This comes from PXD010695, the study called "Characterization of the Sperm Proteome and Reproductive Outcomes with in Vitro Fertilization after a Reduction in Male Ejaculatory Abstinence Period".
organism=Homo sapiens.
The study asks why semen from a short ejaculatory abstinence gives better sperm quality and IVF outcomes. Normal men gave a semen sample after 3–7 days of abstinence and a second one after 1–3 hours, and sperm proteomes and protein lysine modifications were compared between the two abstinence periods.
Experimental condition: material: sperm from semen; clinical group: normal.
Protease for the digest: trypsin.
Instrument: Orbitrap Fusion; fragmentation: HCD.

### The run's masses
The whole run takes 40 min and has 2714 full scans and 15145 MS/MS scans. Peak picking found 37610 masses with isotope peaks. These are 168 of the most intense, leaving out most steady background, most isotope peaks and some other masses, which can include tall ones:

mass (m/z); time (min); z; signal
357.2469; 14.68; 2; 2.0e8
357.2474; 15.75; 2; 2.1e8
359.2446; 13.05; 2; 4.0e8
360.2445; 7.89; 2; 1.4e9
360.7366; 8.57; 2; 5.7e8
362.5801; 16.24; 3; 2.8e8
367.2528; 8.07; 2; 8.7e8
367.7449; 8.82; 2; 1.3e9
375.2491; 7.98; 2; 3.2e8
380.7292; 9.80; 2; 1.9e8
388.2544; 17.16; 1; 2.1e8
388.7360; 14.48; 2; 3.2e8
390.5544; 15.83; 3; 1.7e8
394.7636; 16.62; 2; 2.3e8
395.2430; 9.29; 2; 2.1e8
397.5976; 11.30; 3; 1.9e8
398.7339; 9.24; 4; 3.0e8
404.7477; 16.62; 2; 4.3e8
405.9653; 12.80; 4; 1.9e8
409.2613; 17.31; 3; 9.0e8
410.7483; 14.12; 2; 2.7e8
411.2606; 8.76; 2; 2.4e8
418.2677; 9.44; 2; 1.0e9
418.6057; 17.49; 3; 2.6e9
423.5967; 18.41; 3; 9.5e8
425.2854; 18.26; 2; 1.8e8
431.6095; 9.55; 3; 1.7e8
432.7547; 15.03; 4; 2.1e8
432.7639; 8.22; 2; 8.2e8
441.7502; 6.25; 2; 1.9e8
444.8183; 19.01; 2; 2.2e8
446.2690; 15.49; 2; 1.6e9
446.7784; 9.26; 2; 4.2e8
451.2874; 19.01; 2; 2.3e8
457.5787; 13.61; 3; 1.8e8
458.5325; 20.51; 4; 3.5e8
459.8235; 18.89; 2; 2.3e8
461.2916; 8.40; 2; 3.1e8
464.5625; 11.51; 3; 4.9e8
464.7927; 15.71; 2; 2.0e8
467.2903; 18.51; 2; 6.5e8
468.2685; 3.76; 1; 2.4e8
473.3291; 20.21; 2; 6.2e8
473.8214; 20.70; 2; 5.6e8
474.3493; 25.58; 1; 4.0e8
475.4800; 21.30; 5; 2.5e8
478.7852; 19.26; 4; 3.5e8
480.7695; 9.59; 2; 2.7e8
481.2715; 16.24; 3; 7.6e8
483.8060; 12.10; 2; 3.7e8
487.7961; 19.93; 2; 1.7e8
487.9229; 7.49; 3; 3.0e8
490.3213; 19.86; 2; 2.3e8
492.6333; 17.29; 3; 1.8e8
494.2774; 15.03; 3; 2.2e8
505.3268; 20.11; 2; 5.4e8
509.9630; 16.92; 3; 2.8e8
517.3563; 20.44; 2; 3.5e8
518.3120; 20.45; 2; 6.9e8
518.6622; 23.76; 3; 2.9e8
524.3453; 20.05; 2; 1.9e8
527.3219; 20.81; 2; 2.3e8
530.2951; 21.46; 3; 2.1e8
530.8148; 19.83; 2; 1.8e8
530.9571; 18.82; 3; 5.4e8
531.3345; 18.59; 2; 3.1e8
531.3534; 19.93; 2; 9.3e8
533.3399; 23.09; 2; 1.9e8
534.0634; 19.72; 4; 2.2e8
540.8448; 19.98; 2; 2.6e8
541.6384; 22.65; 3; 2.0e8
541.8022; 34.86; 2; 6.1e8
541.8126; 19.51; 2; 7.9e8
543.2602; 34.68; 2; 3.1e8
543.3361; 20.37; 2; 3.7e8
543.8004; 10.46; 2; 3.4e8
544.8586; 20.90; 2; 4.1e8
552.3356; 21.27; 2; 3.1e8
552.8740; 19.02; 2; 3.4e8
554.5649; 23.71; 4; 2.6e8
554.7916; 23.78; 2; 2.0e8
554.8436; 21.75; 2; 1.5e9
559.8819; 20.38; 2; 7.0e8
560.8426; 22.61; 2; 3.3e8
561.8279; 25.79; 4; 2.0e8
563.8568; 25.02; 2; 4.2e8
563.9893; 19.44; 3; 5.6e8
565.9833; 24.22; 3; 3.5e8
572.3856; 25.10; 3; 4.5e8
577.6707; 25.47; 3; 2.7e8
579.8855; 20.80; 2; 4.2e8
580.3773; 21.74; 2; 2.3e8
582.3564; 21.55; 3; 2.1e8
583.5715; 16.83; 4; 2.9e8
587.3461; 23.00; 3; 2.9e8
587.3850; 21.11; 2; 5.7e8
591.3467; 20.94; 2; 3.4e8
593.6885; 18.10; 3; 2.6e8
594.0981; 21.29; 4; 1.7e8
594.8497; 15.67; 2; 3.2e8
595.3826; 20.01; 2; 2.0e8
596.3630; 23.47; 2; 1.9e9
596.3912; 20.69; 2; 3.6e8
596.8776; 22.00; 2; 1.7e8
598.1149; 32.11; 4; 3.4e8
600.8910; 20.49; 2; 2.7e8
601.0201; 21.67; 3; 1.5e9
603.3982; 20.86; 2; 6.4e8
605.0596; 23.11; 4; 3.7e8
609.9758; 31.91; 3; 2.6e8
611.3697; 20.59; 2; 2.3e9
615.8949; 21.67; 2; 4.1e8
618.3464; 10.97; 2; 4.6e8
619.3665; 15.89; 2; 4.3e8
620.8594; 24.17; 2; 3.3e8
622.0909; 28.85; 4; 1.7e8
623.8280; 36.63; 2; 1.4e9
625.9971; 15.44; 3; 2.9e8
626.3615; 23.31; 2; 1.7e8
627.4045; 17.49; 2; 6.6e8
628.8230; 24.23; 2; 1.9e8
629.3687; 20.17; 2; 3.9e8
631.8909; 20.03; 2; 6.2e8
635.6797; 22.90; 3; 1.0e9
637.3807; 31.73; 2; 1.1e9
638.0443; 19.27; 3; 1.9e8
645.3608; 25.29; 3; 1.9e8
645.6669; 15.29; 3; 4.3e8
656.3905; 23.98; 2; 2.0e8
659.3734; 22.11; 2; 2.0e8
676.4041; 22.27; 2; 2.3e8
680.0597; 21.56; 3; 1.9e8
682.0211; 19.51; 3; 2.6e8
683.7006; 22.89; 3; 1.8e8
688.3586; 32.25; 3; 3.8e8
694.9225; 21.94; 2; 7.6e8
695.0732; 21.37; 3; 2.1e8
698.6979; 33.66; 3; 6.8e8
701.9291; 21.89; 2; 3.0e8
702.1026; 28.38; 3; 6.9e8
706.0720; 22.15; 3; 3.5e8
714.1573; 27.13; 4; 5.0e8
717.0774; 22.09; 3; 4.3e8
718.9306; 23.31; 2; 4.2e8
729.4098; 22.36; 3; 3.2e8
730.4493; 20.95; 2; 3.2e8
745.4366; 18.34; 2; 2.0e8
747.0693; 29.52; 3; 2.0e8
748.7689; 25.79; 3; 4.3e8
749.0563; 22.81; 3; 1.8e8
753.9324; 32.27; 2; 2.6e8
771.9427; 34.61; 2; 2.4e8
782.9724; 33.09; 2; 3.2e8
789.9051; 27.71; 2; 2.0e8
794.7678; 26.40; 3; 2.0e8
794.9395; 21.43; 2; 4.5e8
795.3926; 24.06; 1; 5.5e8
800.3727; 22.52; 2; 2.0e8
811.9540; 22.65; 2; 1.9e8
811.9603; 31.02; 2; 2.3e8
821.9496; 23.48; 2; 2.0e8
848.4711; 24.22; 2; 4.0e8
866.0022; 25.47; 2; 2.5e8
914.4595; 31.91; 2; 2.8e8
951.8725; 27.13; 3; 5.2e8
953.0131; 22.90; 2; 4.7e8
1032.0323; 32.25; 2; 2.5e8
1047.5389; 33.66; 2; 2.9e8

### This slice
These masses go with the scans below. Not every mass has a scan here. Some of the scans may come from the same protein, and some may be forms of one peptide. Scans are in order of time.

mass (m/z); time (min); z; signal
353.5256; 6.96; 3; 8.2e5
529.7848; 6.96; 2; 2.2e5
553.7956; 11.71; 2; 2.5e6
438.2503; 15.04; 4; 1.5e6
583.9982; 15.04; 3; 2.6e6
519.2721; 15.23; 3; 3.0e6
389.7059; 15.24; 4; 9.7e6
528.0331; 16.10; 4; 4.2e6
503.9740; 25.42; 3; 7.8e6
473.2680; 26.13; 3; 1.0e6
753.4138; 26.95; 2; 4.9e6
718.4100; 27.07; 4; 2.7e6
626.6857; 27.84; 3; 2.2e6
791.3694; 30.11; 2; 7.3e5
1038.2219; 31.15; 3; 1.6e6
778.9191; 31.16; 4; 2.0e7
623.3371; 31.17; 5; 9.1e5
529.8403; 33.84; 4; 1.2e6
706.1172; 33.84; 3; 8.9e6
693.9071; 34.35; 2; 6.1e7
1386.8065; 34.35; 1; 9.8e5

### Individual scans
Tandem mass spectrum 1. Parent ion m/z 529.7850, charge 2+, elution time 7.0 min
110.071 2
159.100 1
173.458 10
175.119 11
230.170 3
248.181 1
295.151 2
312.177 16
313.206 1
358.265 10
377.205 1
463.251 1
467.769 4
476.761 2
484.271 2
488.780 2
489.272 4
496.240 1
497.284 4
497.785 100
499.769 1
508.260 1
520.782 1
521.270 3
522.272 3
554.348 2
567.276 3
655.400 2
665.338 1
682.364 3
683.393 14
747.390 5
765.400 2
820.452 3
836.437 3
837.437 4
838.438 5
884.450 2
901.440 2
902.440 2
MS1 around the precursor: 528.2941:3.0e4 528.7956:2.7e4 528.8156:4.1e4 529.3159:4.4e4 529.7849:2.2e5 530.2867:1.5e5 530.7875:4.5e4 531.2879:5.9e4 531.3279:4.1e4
What it could be: {"(+229.16)-M(+15.99)VAAEHR": 0.80, "(+229.16)-M(+15.99)AAVEHR": 0.10}
From: Nuclear pore complex-interacting protein family member B6 (NPIPB6, E9PJ23), if the peptide is right
Marked peaks under the best match:
110.071 2 H immonium
159.100 1 unassigned
173.458 10 unassigned
175.119 11 y1
230.170 3 whole tag
248.181 1 unassigned
295.151 2 y2-NH3
312.177 16 y2
313.206 1 unassigned
358.265 10 unassigned
377.205 1 b1
463.251 1 unassigned
467.769 4 unassigned
476.761 2 unassigned
484.271 2 unassigned
488.780 2 unassigned
489.272 4 unassigned
496.240 1 unassigned
497.284 4 unassigned
497.785 100 precursor-CH4SO^2
499.769 1 unassigned
508.260 1 unassigned
520.782 1 precursor-H2O^2
521.270 3 precursor-NH3^2
522.272 3 unassigned
554.348 2 b4-CH4SO
567.276 3 unassigned
655.400 2 unassigned
665.338 1 y6-NH3
682.364 3 y6
683.393 14 b5-CH4SO
747.390 5 b5
765.400 2 unassigned
820.452 3 b6-CH4SO
836.437 3 unassigned
837.437 4 unassigned
838.438 5 unassigned
884.450 2 b6
901.440 2 unassigned
902.440 2 unassigned

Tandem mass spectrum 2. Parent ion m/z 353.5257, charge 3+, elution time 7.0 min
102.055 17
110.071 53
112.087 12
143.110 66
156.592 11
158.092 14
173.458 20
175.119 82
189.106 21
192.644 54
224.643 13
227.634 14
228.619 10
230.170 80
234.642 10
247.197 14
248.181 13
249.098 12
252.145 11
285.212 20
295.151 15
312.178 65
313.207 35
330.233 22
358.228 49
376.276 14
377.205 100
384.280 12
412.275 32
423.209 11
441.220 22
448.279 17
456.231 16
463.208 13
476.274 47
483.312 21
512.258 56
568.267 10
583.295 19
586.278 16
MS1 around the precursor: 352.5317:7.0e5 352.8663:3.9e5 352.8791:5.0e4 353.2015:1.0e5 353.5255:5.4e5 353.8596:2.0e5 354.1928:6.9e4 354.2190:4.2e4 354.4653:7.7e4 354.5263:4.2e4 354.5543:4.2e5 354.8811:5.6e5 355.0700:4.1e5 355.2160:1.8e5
What it could be: {"(+229.16)-M(+15.99)VAAEHR": 0.99}
From: Nuclear pore complex-interacting protein family member B6 (NPIPB6, E9PJ23)
Marked peaks:
102.055 17 E immonium
110.071 53 H immonium
112.087 12 R-NH3 immonium
143.110 66 unassigned
156.592 11 y2^2
158.092 14 y1-NH3
173.458 20 unassigned
175.119 82 y1
189.106 21 unassigned
192.644 54 unassigned
224.643 13 unassigned
227.634 14 unassigned
228.619 10 unassigned
230.170 80 whole tag
234.642 10 unassigned
247.197 14 unassigned
248.181 13 unassigned
249.098 12 unassigned
252.145 11 unassigned
285.212 20 unassigned
295.151 15 y2-NH3
312.178 65 y2
313.207 35 unassigned
330.233 22 unassigned
358.228 49 unassigned
376.276 14 unassigned
377.205 100 b1
384.280 12 unassigned
412.275 32 b2-CH4SO
423.209 11 y3-H2O
441.220 22 y3
448.279 17 a2
456.231 16 unassigned
463.208 13 unassigned
476.274 47 b2
483.312 21 b3-CH4SO
512.258 56 y4
568.267 10 unassigned
583.295 19 y5
586.278 16 unassigned

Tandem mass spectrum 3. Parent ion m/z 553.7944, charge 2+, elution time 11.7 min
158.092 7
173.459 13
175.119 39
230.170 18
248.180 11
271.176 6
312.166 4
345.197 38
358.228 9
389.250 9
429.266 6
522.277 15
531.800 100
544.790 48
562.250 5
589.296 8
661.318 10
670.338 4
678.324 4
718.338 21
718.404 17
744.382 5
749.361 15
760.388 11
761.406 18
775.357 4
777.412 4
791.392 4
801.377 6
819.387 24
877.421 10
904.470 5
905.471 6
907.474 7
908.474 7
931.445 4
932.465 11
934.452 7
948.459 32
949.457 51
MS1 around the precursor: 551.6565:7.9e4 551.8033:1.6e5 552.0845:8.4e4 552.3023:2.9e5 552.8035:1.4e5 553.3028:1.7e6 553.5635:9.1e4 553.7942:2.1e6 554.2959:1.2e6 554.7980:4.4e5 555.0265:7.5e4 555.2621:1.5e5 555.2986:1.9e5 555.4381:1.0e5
What it could be: {"(+229.16)-QAC(+57.02)ETLR": 0.99}
From: Peroxisomal targeting signal 1 receptor (PEX5, P50542)
Marked peaks:
158.092 7 y1-NH3
173.459 13 unassigned
175.119 39 y1
230.170 18 whole tag
248.180 11 unassigned
271.176 6 y2-NH3
312.166 4 unassigned
345.197 38 unassigned
358.228 9 b1
389.250 9 y3
429.266 6 b2
522.277 15 unassigned
531.800 100 unassigned
544.790 48 precursor-H2O^2
562.250 5 unassigned
589.296 8 b3
661.318 10 unassigned
670.338 4 unassigned
678.324 4 y5
718.338 21 b4
718.404 17 unassigned
744.382 5 unassigned
749.361 15 y6
760.388 11 unassigned
761.406 18 unassigned
775.357 4 unassigned
777.412 4 unassigned
791.392 4 a5
801.377 6 b5-H2O
819.387 24 b5
877.421 10 unassigned
904.470 5 a6
905.471 6 unassigned
907.474 7 unassigned
908.474 7 unassigned
931.445 4 unassigned
932.465 11 b6
934.452 7 unassigned
948.459 32 unassigned
949.457 51 unassigned

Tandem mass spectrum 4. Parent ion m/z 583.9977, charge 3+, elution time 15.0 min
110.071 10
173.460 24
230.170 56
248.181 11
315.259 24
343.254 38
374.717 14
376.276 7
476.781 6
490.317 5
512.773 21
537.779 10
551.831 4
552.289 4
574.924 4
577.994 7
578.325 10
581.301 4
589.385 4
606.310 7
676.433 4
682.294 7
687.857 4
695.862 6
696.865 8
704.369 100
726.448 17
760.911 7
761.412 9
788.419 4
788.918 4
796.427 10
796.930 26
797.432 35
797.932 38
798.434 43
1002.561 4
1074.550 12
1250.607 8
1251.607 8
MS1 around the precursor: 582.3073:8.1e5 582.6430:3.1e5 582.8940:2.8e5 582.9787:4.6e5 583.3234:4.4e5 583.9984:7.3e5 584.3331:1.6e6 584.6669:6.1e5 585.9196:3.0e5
What it could be: {"(+229.16)-IPVHPNDHVNK(+229.16) with a sodium ion in place of a proton (+21.982 Da); the site is not settled": 0.90}
From: Fumarate hydratase, mitochondrial (FH, P07954)
Marked peaks:
110.071 10 H immonium
173.460 24 unassigned
230.170 56 whole tag
248.181 11 unassigned
315.259 24 a1
343.254 38 b1
374.717 14 unassigned
376.276 7 y1
476.781 6 unassigned
490.317 5 y2
512.773 21 b7^2
537.779 10 y7^2
551.831 4 unassigned
552.289 4 unassigned
574.924 4 unassigned
577.994 7 precursor-H2O^3
578.325 10 precursor-NH3^3
581.301 4 b8^2
589.385 4 y3
606.310 7 y8^2
676.433 4 b4
682.294 7 internal PVHPND(+21.98)
687.857 4 b10^2
695.862 6 y10-NH3^2
696.865 8 unassigned
704.369 100 y10^2
726.448 17 y4
760.911 7 unassigned
761.412 9 unassigned
788.419 4 unassigned
788.918 4 unassigned
796.427 10 unassigned
796.930 26 unassigned
797.432 35 unassigned
797.932 38 unassigned
798.434 43 unassigned
1002.561 4 unassigned
1074.550 12 y7
1250.607 8 unassigned
1251.607 8 unassigned

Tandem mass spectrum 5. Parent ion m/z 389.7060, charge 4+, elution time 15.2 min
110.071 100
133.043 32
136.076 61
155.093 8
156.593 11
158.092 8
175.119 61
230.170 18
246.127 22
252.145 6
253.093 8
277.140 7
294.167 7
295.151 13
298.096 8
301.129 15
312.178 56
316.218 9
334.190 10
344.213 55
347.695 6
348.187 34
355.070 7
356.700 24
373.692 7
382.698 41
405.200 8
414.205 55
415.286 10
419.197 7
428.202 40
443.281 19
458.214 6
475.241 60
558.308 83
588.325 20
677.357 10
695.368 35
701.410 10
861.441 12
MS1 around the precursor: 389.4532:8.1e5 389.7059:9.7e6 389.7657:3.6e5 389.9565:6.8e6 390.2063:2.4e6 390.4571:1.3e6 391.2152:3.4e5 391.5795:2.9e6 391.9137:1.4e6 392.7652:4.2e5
What it could be: {"(+229.16)-NVDHC(+57.02)LLYHR": 0.99}
From: Ectonucleotide pyrophosphatase/phosphodiesterase family member 3 (ENPP3, O14638)
Marked peaks:
110.071 100 H immonium
133.043 32 C(cam) immonium
136.076 61 Y immonium
155.093 8 unassigned
156.593 11 y2^2
158.092 8 y1-NH3
175.119 61 y1
230.170 18 whole tag
246.127 22 unassigned
252.145 6 unassigned
253.093 8 internal DH
277.140 7 unassigned
294.167 7 y2-H2O
295.151 13 y2-NH3
298.096 8 internal HC(+57.02)
301.129 15 internal YH
312.178 56 y2
316.218 9 a1
334.190 10 unassigned
344.213 55 b1
347.695 6 unassigned
348.187 34 b4^2
355.070 7 unassigned
356.700 24 unassigned
373.692 7 unassigned
382.698 41 unassigned
405.200 8 unassigned
414.205 55 unassigned
415.286 10 a2
419.197 7 b5-H2O^2
428.202 40 b5^2
443.281 19 b2
458.214 6 y3-NH3
475.241 60 y3
558.308 83 b3
588.325 20 y4
677.357 10 b4-H2O
695.368 35 b4
701.410 10 y5
861.441 12 y6

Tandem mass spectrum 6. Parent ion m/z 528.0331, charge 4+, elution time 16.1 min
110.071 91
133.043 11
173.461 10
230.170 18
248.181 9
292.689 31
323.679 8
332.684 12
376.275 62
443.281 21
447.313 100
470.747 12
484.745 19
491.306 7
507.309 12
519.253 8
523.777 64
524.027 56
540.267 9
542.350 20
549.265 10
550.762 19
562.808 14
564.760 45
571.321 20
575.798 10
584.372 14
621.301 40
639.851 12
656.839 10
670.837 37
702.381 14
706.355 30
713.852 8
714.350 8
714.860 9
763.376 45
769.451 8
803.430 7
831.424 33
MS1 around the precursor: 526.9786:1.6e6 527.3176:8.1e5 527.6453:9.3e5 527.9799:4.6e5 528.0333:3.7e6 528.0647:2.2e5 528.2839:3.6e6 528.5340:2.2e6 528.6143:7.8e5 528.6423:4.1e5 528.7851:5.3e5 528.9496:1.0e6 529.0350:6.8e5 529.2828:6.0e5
What it could be: {"(+229.16)-VNVC(+57.02)EHC(+57.02)LVANHAK(+229.16)": 0.99}
From: Zinc finger protein-like 1 (ZFPL1, O95159)
Marked peaks:
110.071 91 H immonium
133.043 11 C(cam) immonium
173.461 10 unassigned
230.170 18 whole tag
248.181 9 unassigned
292.689 31 y3^2
323.679 8 unassigned
332.684 12 unassigned
376.275 62 y1
443.281 21 b2
447.313 100 y2
470.747 12 unassigned
484.745 19 b6^2
491.306 7 y7^2
507.309 12 unassigned
519.253 8 unassigned
523.777 64 precursor-NH3^4
524.027 56 precursor-NH3^4 iso1
540.267 9 unassigned
542.350 20 b3
549.265 10 unassigned
550.762 19 unassigned
562.808 14 y8-NH3^2
564.760 45 b7^2
571.321 20 y8^2
575.798 10 unassigned
584.372 14 y3
621.301 40 b8^2
639.851 12 y9^2
656.839 10 unassigned
670.837 37 b9^2
702.381 14 b4
706.355 30 b10^2
713.852 8 unassigned
714.350 8 unassigned
714.860 9 unassigned
763.376 45 b11^2
769.451 8 y5
803.430 7 a5
831.424 33 b5

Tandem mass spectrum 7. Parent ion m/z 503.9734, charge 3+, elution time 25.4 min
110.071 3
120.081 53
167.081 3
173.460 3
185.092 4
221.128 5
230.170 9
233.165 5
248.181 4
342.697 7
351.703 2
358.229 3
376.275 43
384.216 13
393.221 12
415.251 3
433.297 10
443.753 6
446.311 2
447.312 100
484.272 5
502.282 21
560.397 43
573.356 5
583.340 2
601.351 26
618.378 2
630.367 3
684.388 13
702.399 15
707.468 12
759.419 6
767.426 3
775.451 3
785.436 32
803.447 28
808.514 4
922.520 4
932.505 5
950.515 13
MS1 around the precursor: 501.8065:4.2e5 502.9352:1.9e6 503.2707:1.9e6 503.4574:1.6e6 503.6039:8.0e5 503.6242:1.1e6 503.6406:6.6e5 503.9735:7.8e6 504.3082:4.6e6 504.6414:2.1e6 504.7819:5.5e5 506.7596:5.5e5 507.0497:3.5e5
What it could be: {"(+229.16)-QGSVTTFLAK(+229.16)": 0.99}
From: Fibulin-2 (FBLN2, P98095)
Marked peaks:
110.071 3 unassigned
120.081 53 F immonium
167.081 3 unassigned
173.460 3 unassigned
185.092 4 unassigned
221.128 5 unassigned
230.170 9 whole tag
233.165 5 unassigned
248.181 4 unassigned
342.697 7 unassigned
351.703 2 unassigned
358.229 3 b1
376.275 43 y1
384.216 13 unassigned
393.221 12 unassigned
415.251 3 b2
433.297 10 unassigned
443.753 6 unassigned
446.311 2 unassigned
447.312 100 y2
484.272 5 b3-H2O
502.282 21 b3
560.397 43 y3
573.356 5 a4
583.340 2 b4-H2O
601.351 26 b4
618.378 2 unassigned
630.367 3 unassigned
684.388 13 b5-H2O
702.399 15 b5
707.468 12 y4
759.419 6 unassigned
767.426 3 unassigned
775.451 3 a6
785.436 32 b6-H2O
803.447 28 b6
808.514 4 y5
922.520 4 a7
932.505 5 b7-H2O
950.515 13 b7

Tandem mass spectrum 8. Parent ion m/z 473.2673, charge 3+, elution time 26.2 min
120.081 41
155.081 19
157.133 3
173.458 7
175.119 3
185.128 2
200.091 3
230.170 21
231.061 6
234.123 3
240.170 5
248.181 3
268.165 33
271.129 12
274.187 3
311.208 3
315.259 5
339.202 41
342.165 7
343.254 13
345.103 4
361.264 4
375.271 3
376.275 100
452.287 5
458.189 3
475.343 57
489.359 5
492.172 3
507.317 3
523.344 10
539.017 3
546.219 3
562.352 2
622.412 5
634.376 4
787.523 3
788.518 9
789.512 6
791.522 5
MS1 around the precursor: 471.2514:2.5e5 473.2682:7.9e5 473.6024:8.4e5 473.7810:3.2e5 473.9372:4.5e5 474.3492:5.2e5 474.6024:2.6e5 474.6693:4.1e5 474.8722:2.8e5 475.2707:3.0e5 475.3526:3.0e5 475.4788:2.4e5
What it could be: none found

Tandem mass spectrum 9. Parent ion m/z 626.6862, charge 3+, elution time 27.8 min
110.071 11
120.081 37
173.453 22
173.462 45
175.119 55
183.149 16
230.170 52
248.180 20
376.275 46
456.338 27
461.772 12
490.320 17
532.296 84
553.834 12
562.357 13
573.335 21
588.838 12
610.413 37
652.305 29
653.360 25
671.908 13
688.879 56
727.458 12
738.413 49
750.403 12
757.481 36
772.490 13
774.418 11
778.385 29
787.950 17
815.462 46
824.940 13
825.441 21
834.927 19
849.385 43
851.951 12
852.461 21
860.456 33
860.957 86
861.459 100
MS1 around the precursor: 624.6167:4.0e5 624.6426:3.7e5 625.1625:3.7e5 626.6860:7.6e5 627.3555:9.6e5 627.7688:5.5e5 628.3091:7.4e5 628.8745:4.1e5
What it could be: {"(+229.16)-TMK(+229.16)EDLEAVVER": 0.99}
From: Tumor necrosis factor alpha-induced protein 2 (TNFAIP2, Q03169)
Marked peaks:
110.071 11 unassigned
120.081 37 unassigned
173.453 22 unassigned
173.462 45 unassigned
175.119 55 y1
183.149 16 unassigned
230.170 52 whole tag
248.180 20 unassigned
376.275 46 unassigned
456.338 27 unassigned
461.772 12 unassigned
490.320 17 unassigned
532.296 84 b5^2
553.834 12 unassigned
562.357 13 unassigned
573.335 21 y5
588.838 12 b6^2
610.413 37 unassigned
652.305 29 unassigned
653.360 25 b7^2
671.908 13 unassigned
688.879 56 b8^2
727.458 12 unassigned
738.413 49 b9^2
750.403 12 unassigned
757.481 36 unassigned
772.490 13 unassigned
774.418 11 y11^2
778.385 29 unassigned
787.950 17 b10^2
815.462 46 y7
824.940 13 unassigned
825.441 21 unassigned
834.927 19 unassigned
849.385 43 unassigned
851.951 12 unassigned
852.461 21 b11^2
860.456 33 unassigned
860.957 86 unassigned
861.459 100 unassigned

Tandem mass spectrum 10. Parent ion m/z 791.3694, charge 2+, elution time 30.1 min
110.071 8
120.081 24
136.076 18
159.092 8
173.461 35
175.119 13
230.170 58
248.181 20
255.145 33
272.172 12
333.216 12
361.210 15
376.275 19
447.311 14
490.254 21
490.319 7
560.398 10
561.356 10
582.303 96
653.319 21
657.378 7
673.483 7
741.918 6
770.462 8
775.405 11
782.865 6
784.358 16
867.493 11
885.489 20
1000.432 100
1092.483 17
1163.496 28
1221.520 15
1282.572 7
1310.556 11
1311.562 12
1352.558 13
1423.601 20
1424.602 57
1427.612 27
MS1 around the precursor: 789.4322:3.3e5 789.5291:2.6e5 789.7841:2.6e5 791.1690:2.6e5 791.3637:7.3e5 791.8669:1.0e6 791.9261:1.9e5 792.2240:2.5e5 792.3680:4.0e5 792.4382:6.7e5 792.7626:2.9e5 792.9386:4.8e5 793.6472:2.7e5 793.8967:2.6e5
What it could be: {"(+229.16)-MEYMTDYFPR": 0.99}
From: Ectonucleotide pyrophosphatase/phosphodiesterase family member 3 (ENPP3, O14638)
Marked peaks:
110.071 8 unassigned
120.081 24 F immonium
136.076 18 Y immonium
159.092 8 unassigned
173.461 35 unassigned
175.119 13 y1
230.170 58 whole tag
248.181 20 unassigned
255.145 33 y2-NH3
272.172 12 y2
333.216 12 a1
361.210 15 b1
376.275 19 unassigned
447.311 14 unassigned
490.254 21 b2
490.319 7 unassigned
560.398 10 unassigned
561.356 10 unassigned
582.303 96 y4
653.319 21 b3
657.378 7 unassigned
673.483 7 unassigned
741.918 6 unassigned
770.462 8 unassigned
775.405 11 unassigned
782.865 6 unassigned
784.358 16 b4
867.493 11 unassigned
885.489 20 unassigned
1000.432 100 b6
1092.483 17 y8
1163.496 28 b7
1221.520 15 y9
1282.572 7 a8
1310.556 11 b8
1311.562 12 b8 iso1
1352.558 13 unassigned
1423.601 20 unassigned
1424.602 57 unassigned
1427.612 27 unassigned

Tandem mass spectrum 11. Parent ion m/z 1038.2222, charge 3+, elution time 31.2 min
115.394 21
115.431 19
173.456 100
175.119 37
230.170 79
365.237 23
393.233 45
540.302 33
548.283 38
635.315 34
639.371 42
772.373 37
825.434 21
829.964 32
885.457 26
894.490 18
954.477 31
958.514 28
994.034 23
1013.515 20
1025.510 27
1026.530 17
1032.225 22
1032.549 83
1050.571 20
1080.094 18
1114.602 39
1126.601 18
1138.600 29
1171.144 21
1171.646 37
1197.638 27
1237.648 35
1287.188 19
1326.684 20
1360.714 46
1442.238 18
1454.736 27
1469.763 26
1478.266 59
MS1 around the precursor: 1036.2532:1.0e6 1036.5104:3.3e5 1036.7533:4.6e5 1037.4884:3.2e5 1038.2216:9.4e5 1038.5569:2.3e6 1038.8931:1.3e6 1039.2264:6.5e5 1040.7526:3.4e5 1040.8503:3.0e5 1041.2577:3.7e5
What it could be: {"(+229.16)-YFVGEEALYK(+229.16)QEALQLHSPFER": 0.99}
From: Actin-related protein T2 (ACTRT2, Q8TDY3)
Marked peaks:
115.394 21 unassigned
115.431 19 unassigned
173.456 100 unassigned
175.119 37 y1
230.170 79 whole tag
365.237 23 a1
393.233 45 b1
540.302 33 b2
548.283 38 y4
635.315 34 y5
639.371 42 b3
772.373 37 y6
825.434 21 b5
829.964 32 b10^2
885.457 26 y7
894.490 18 unassigned
954.477 31 b6
958.514 28 b12^2
994.034 23 b13^2
1013.515 20 y8
1025.510 27 b7
1026.530 17 unassigned
1032.225 22 precursor-H2O^3
1032.549 83 precursor-NH3^3
1050.571 20 b14^2
1080.094 18 y16^2
1114.602 39 b15^2
1126.601 18 y9
1138.600 29 b8
1171.144 21 b16^2
1171.646 37 b16^2 iso1
1197.638 27 y10
1237.648 35 y19^2
1287.188 19 y20^2
1326.684 20 y11
1360.714 46 y21^2
1442.238 18 unassigned
1454.736 27 y12
1469.763 26 b21^2
1478.266 59 unassigned

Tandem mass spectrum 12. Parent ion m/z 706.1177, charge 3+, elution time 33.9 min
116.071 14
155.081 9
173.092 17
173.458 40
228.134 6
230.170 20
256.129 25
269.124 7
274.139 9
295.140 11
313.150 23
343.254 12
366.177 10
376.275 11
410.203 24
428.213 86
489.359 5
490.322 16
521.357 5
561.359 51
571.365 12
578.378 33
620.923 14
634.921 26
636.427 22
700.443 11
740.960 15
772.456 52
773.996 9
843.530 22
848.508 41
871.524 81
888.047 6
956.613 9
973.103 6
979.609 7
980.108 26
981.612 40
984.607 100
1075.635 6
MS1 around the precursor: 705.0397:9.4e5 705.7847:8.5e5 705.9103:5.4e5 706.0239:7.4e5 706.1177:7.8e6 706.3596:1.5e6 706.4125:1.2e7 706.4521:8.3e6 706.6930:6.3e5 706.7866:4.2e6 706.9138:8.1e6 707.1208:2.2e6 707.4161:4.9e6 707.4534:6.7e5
What it could be: {"(+229.16)-LIDK(+229.16)INLPDFLK(+229.16)": 0.99}
From: Cilia- and flagella-associated protein 251 (CFAP251, Q8TBY9)
Marked peaks:
116.071 14 unassigned
155.081 9 unassigned
173.092 17 unassigned
173.458 40 unassigned
228.134 6 unassigned
230.170 20 whole tag
256.129 25 unassigned
269.124 7 unassigned
274.139 9 unassigned
295.140 11 unassigned
313.150 23 unassigned
343.254 12 b1
366.177 10 unassigned
376.275 11 y1
410.203 24 unassigned
428.213 86 unassigned
489.359 5 y2
490.322 16 unassigned
521.357 5 b5^2
561.359 51 unassigned
571.365 12 b3
578.378 33 b6^2
620.923 14 unassigned
634.921 26 b7^2
636.427 22 y3
700.443 11 precursor-NH3^3
740.960 15 b9^2
772.456 52 unassigned
773.996 9 unassigned
843.530 22 unassigned
848.508 41 y5
871.524 81 unassigned
888.047 6 unassigned
956.613 9 unassigned
973.103 6 unassigned
979.609 7 unassigned
980.108 26 unassigned
981.612 40 unassigned
984.607 100 unassigned
1075.635 6 y7
Further peaks fit a co-eluting peptide: (+229.16)-LFAPNVLPGTGP, 2+, precursor 706.41. Ions: y1 116.07, y2 173.09, y3 274.14, y5 428.21, b2 490.32, b3 561.36, b5 772.46, b6 871.52, b7 984.61

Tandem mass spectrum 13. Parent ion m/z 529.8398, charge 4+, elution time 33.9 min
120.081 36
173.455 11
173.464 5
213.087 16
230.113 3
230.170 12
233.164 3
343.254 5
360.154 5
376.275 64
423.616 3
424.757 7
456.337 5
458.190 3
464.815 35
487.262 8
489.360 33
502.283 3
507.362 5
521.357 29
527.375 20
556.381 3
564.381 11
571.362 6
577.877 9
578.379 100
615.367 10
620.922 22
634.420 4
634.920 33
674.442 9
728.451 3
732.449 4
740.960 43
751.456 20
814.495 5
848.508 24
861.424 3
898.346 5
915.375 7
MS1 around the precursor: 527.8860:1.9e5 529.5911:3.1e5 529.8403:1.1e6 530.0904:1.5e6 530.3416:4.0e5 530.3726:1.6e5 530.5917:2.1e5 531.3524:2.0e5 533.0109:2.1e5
Same neutral mass as scan 12, at another charge and at about the same time. The peaks in common include that scan's b3, b5^2, b6^2, b7^2, b9^2, y1, y2 and y5.
What it could be: {"(+229.16)-LIDK(+229.16)INLPDFLK(+229.16)": 0.99}
From: Cilia- and flagella-associated protein 251 (CFAP251, Q8TBY9)
Marked peaks:
120.081 36 F immonium
173.455 11 unassigned
173.464 5 unassigned
213.087 16 internal PD
230.113 3 unassigned
230.170 12 whole tag
233.164 3 unassigned
343.254 5 b1
360.154 5 internal PDF
376.275 64 y1
423.616 3 unassigned
424.757 7 y5^2
456.337 5 b2
458.190 3 unassigned
464.815 35 b4^2
487.262 8 unassigned
489.360 33 y2
502.283 3 unassigned
507.362 5 unassigned
521.357 29 b5^2
527.375 20 unassigned
556.381 3 unassigned
564.381 11 unassigned
571.362 6 b3
577.877 9 unassigned
578.379 100 b6^2
615.367 10 unassigned
620.922 22 unassigned
634.420 4 unassigned
634.920 33 b7^2
674.442 9 b8-H2O^2
728.451 3 unassigned
732.449 4 b9-NH3^2
740.960 43 b9^2
751.456 20 y4
814.495 5 b10^2
848.508 24 y5
861.424 3 unassigned
898.346 5 unassigned
915.375 7 unassigned

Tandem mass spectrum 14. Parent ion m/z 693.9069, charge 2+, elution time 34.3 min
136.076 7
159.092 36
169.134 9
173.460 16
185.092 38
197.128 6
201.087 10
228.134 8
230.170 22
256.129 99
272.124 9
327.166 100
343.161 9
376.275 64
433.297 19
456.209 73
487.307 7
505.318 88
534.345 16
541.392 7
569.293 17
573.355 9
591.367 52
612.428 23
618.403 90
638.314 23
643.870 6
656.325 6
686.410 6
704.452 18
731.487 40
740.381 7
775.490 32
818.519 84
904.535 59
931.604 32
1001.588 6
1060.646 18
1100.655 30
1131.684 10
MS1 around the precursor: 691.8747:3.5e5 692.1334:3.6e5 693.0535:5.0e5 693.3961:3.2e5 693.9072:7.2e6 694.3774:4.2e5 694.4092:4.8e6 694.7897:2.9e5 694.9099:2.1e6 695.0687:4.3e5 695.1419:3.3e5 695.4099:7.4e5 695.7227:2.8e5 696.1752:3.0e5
What it could be: {"(+42.01)-AAAAELSLLEK(+229.16)": 0.99}
From: Eukaryotic translation elongation factor 1 epsilon-1 (EEF1E1, O43324)
Marked peaks:
136.076 7 unassigned
159.092 36 unassigned
169.134 9 unassigned
173.460 16 unassigned
185.092 38 b2
197.128 6 unassigned
201.087 10 internal AE
228.134 8 a3
230.170 22 whole tag
256.129 99 b3
272.124 9 internal AAE
327.166 100 b4
343.161 9 internal AAAE
376.275 64 y1
433.297 19 unassigned
456.209 73 b5
487.307 7 y2-H2O
505.318 88 y2
534.345 16 unassigned
541.392 7 unassigned
569.293 17 b6
573.355 9 unassigned
591.367 52 unassigned
612.428 23 unassigned
618.403 90 y3
638.314 23 b7-H2O
643.870 6 unassigned
656.325 6 b7
686.410 6 unassigned
704.452 18 unassigned
731.487 40 y4
740.381 7 unassigned
775.490 32 unassigned
818.519 84 y5
904.535 59 unassigned
931.604 32 y6
1001.588 6 unassigned
1060.646 18 y7
1100.655 30 unassigned
1131.684 10 y8

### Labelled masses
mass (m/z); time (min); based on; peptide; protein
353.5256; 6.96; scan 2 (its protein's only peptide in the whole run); (+229.16)-M(+15.99)VAAEHR; NPIPB6 (rests on one peptide)
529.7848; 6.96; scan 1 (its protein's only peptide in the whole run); (+229.16)-M(+15.99)VAAEHR (uncertain); NPIPB6, if the peptide is right (rests on one peptide)
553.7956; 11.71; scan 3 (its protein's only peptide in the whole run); (+229.16)-QAC(+57.02)ETLR; PEX5 (rests on one peptide)
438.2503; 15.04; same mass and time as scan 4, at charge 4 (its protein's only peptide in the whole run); (+229.16)-IPVHPNDHVNK(+229.16) and a sodium ion in place of a proton (+21.982 Da), position not fixed by the fragments; FH (rests on one peptide)
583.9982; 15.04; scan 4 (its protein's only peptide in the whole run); (+229.16)-IPVHPNDHVNK(+229.16) with a sodium ion in place of a proton (+21.982 Da); the site is not settled; FH (rests on one peptide)
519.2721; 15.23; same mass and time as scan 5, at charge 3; (+229.16)-NVDHC(+57.02)LLYHR; ENPP3
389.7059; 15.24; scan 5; (+229.16)-NVDHC(+57.02)LLYHR; ENPP3
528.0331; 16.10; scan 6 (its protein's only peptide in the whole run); (+229.16)-VNVC(+57.02)EHC(+57.02)LVANHAK(+229.16); ZFPL1 (rests on one peptide)
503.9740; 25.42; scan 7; (+229.16)-QGSVTTFLAK(+229.16); FBLN2
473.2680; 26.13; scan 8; not assigned; -
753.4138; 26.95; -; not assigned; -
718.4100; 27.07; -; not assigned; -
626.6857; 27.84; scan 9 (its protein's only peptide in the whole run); (+229.16)-TMK(+229.16)EDLEAVVER; TNFAIP2 (rests on one peptide)
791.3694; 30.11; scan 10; (+229.16)-MEYMTDYFPR; ENPP3
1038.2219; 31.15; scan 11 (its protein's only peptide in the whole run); (+229.16)-YFVGEEALYK(+229.16)QEALQLHSPFER; ACTRT2 (rests on one peptide)
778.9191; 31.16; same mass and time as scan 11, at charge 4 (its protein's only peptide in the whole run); (+229.16)-YFVGEEALYK(+229.16)QEALQLHSPFER; ACTRT2 (rests on one peptide)
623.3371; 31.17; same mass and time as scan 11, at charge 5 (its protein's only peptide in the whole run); (+229.16)-YFVGEEALYK(+229.16)QEALQLHSPFER; ACTRT2 (rests on one peptide)
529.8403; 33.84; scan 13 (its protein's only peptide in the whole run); (+229.16)-LIDK(+229.16)INLPDFLK(+229.16); CFAP251 (rests on one peptide)
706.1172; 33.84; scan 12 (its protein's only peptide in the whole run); (+229.16)-LIDK(+229.16)INLPDFLK(+229.16); CFAP251 (rests on one peptide)
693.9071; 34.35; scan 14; (+42.01)-AAAAELSLLEK(+229.16); EEF1E1
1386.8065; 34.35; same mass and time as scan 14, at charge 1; (+42.01)-AAAAELSLLEK(+229.16); EEF1E1

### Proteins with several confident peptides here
- Scans 5 and 10: 2 peptides of Ectonucleotide pyrophosphatase/phosphodiesterase family member 3 (ENPP3, O14638). These scans cover residues 383-392 and 619-628 of its 875 residues.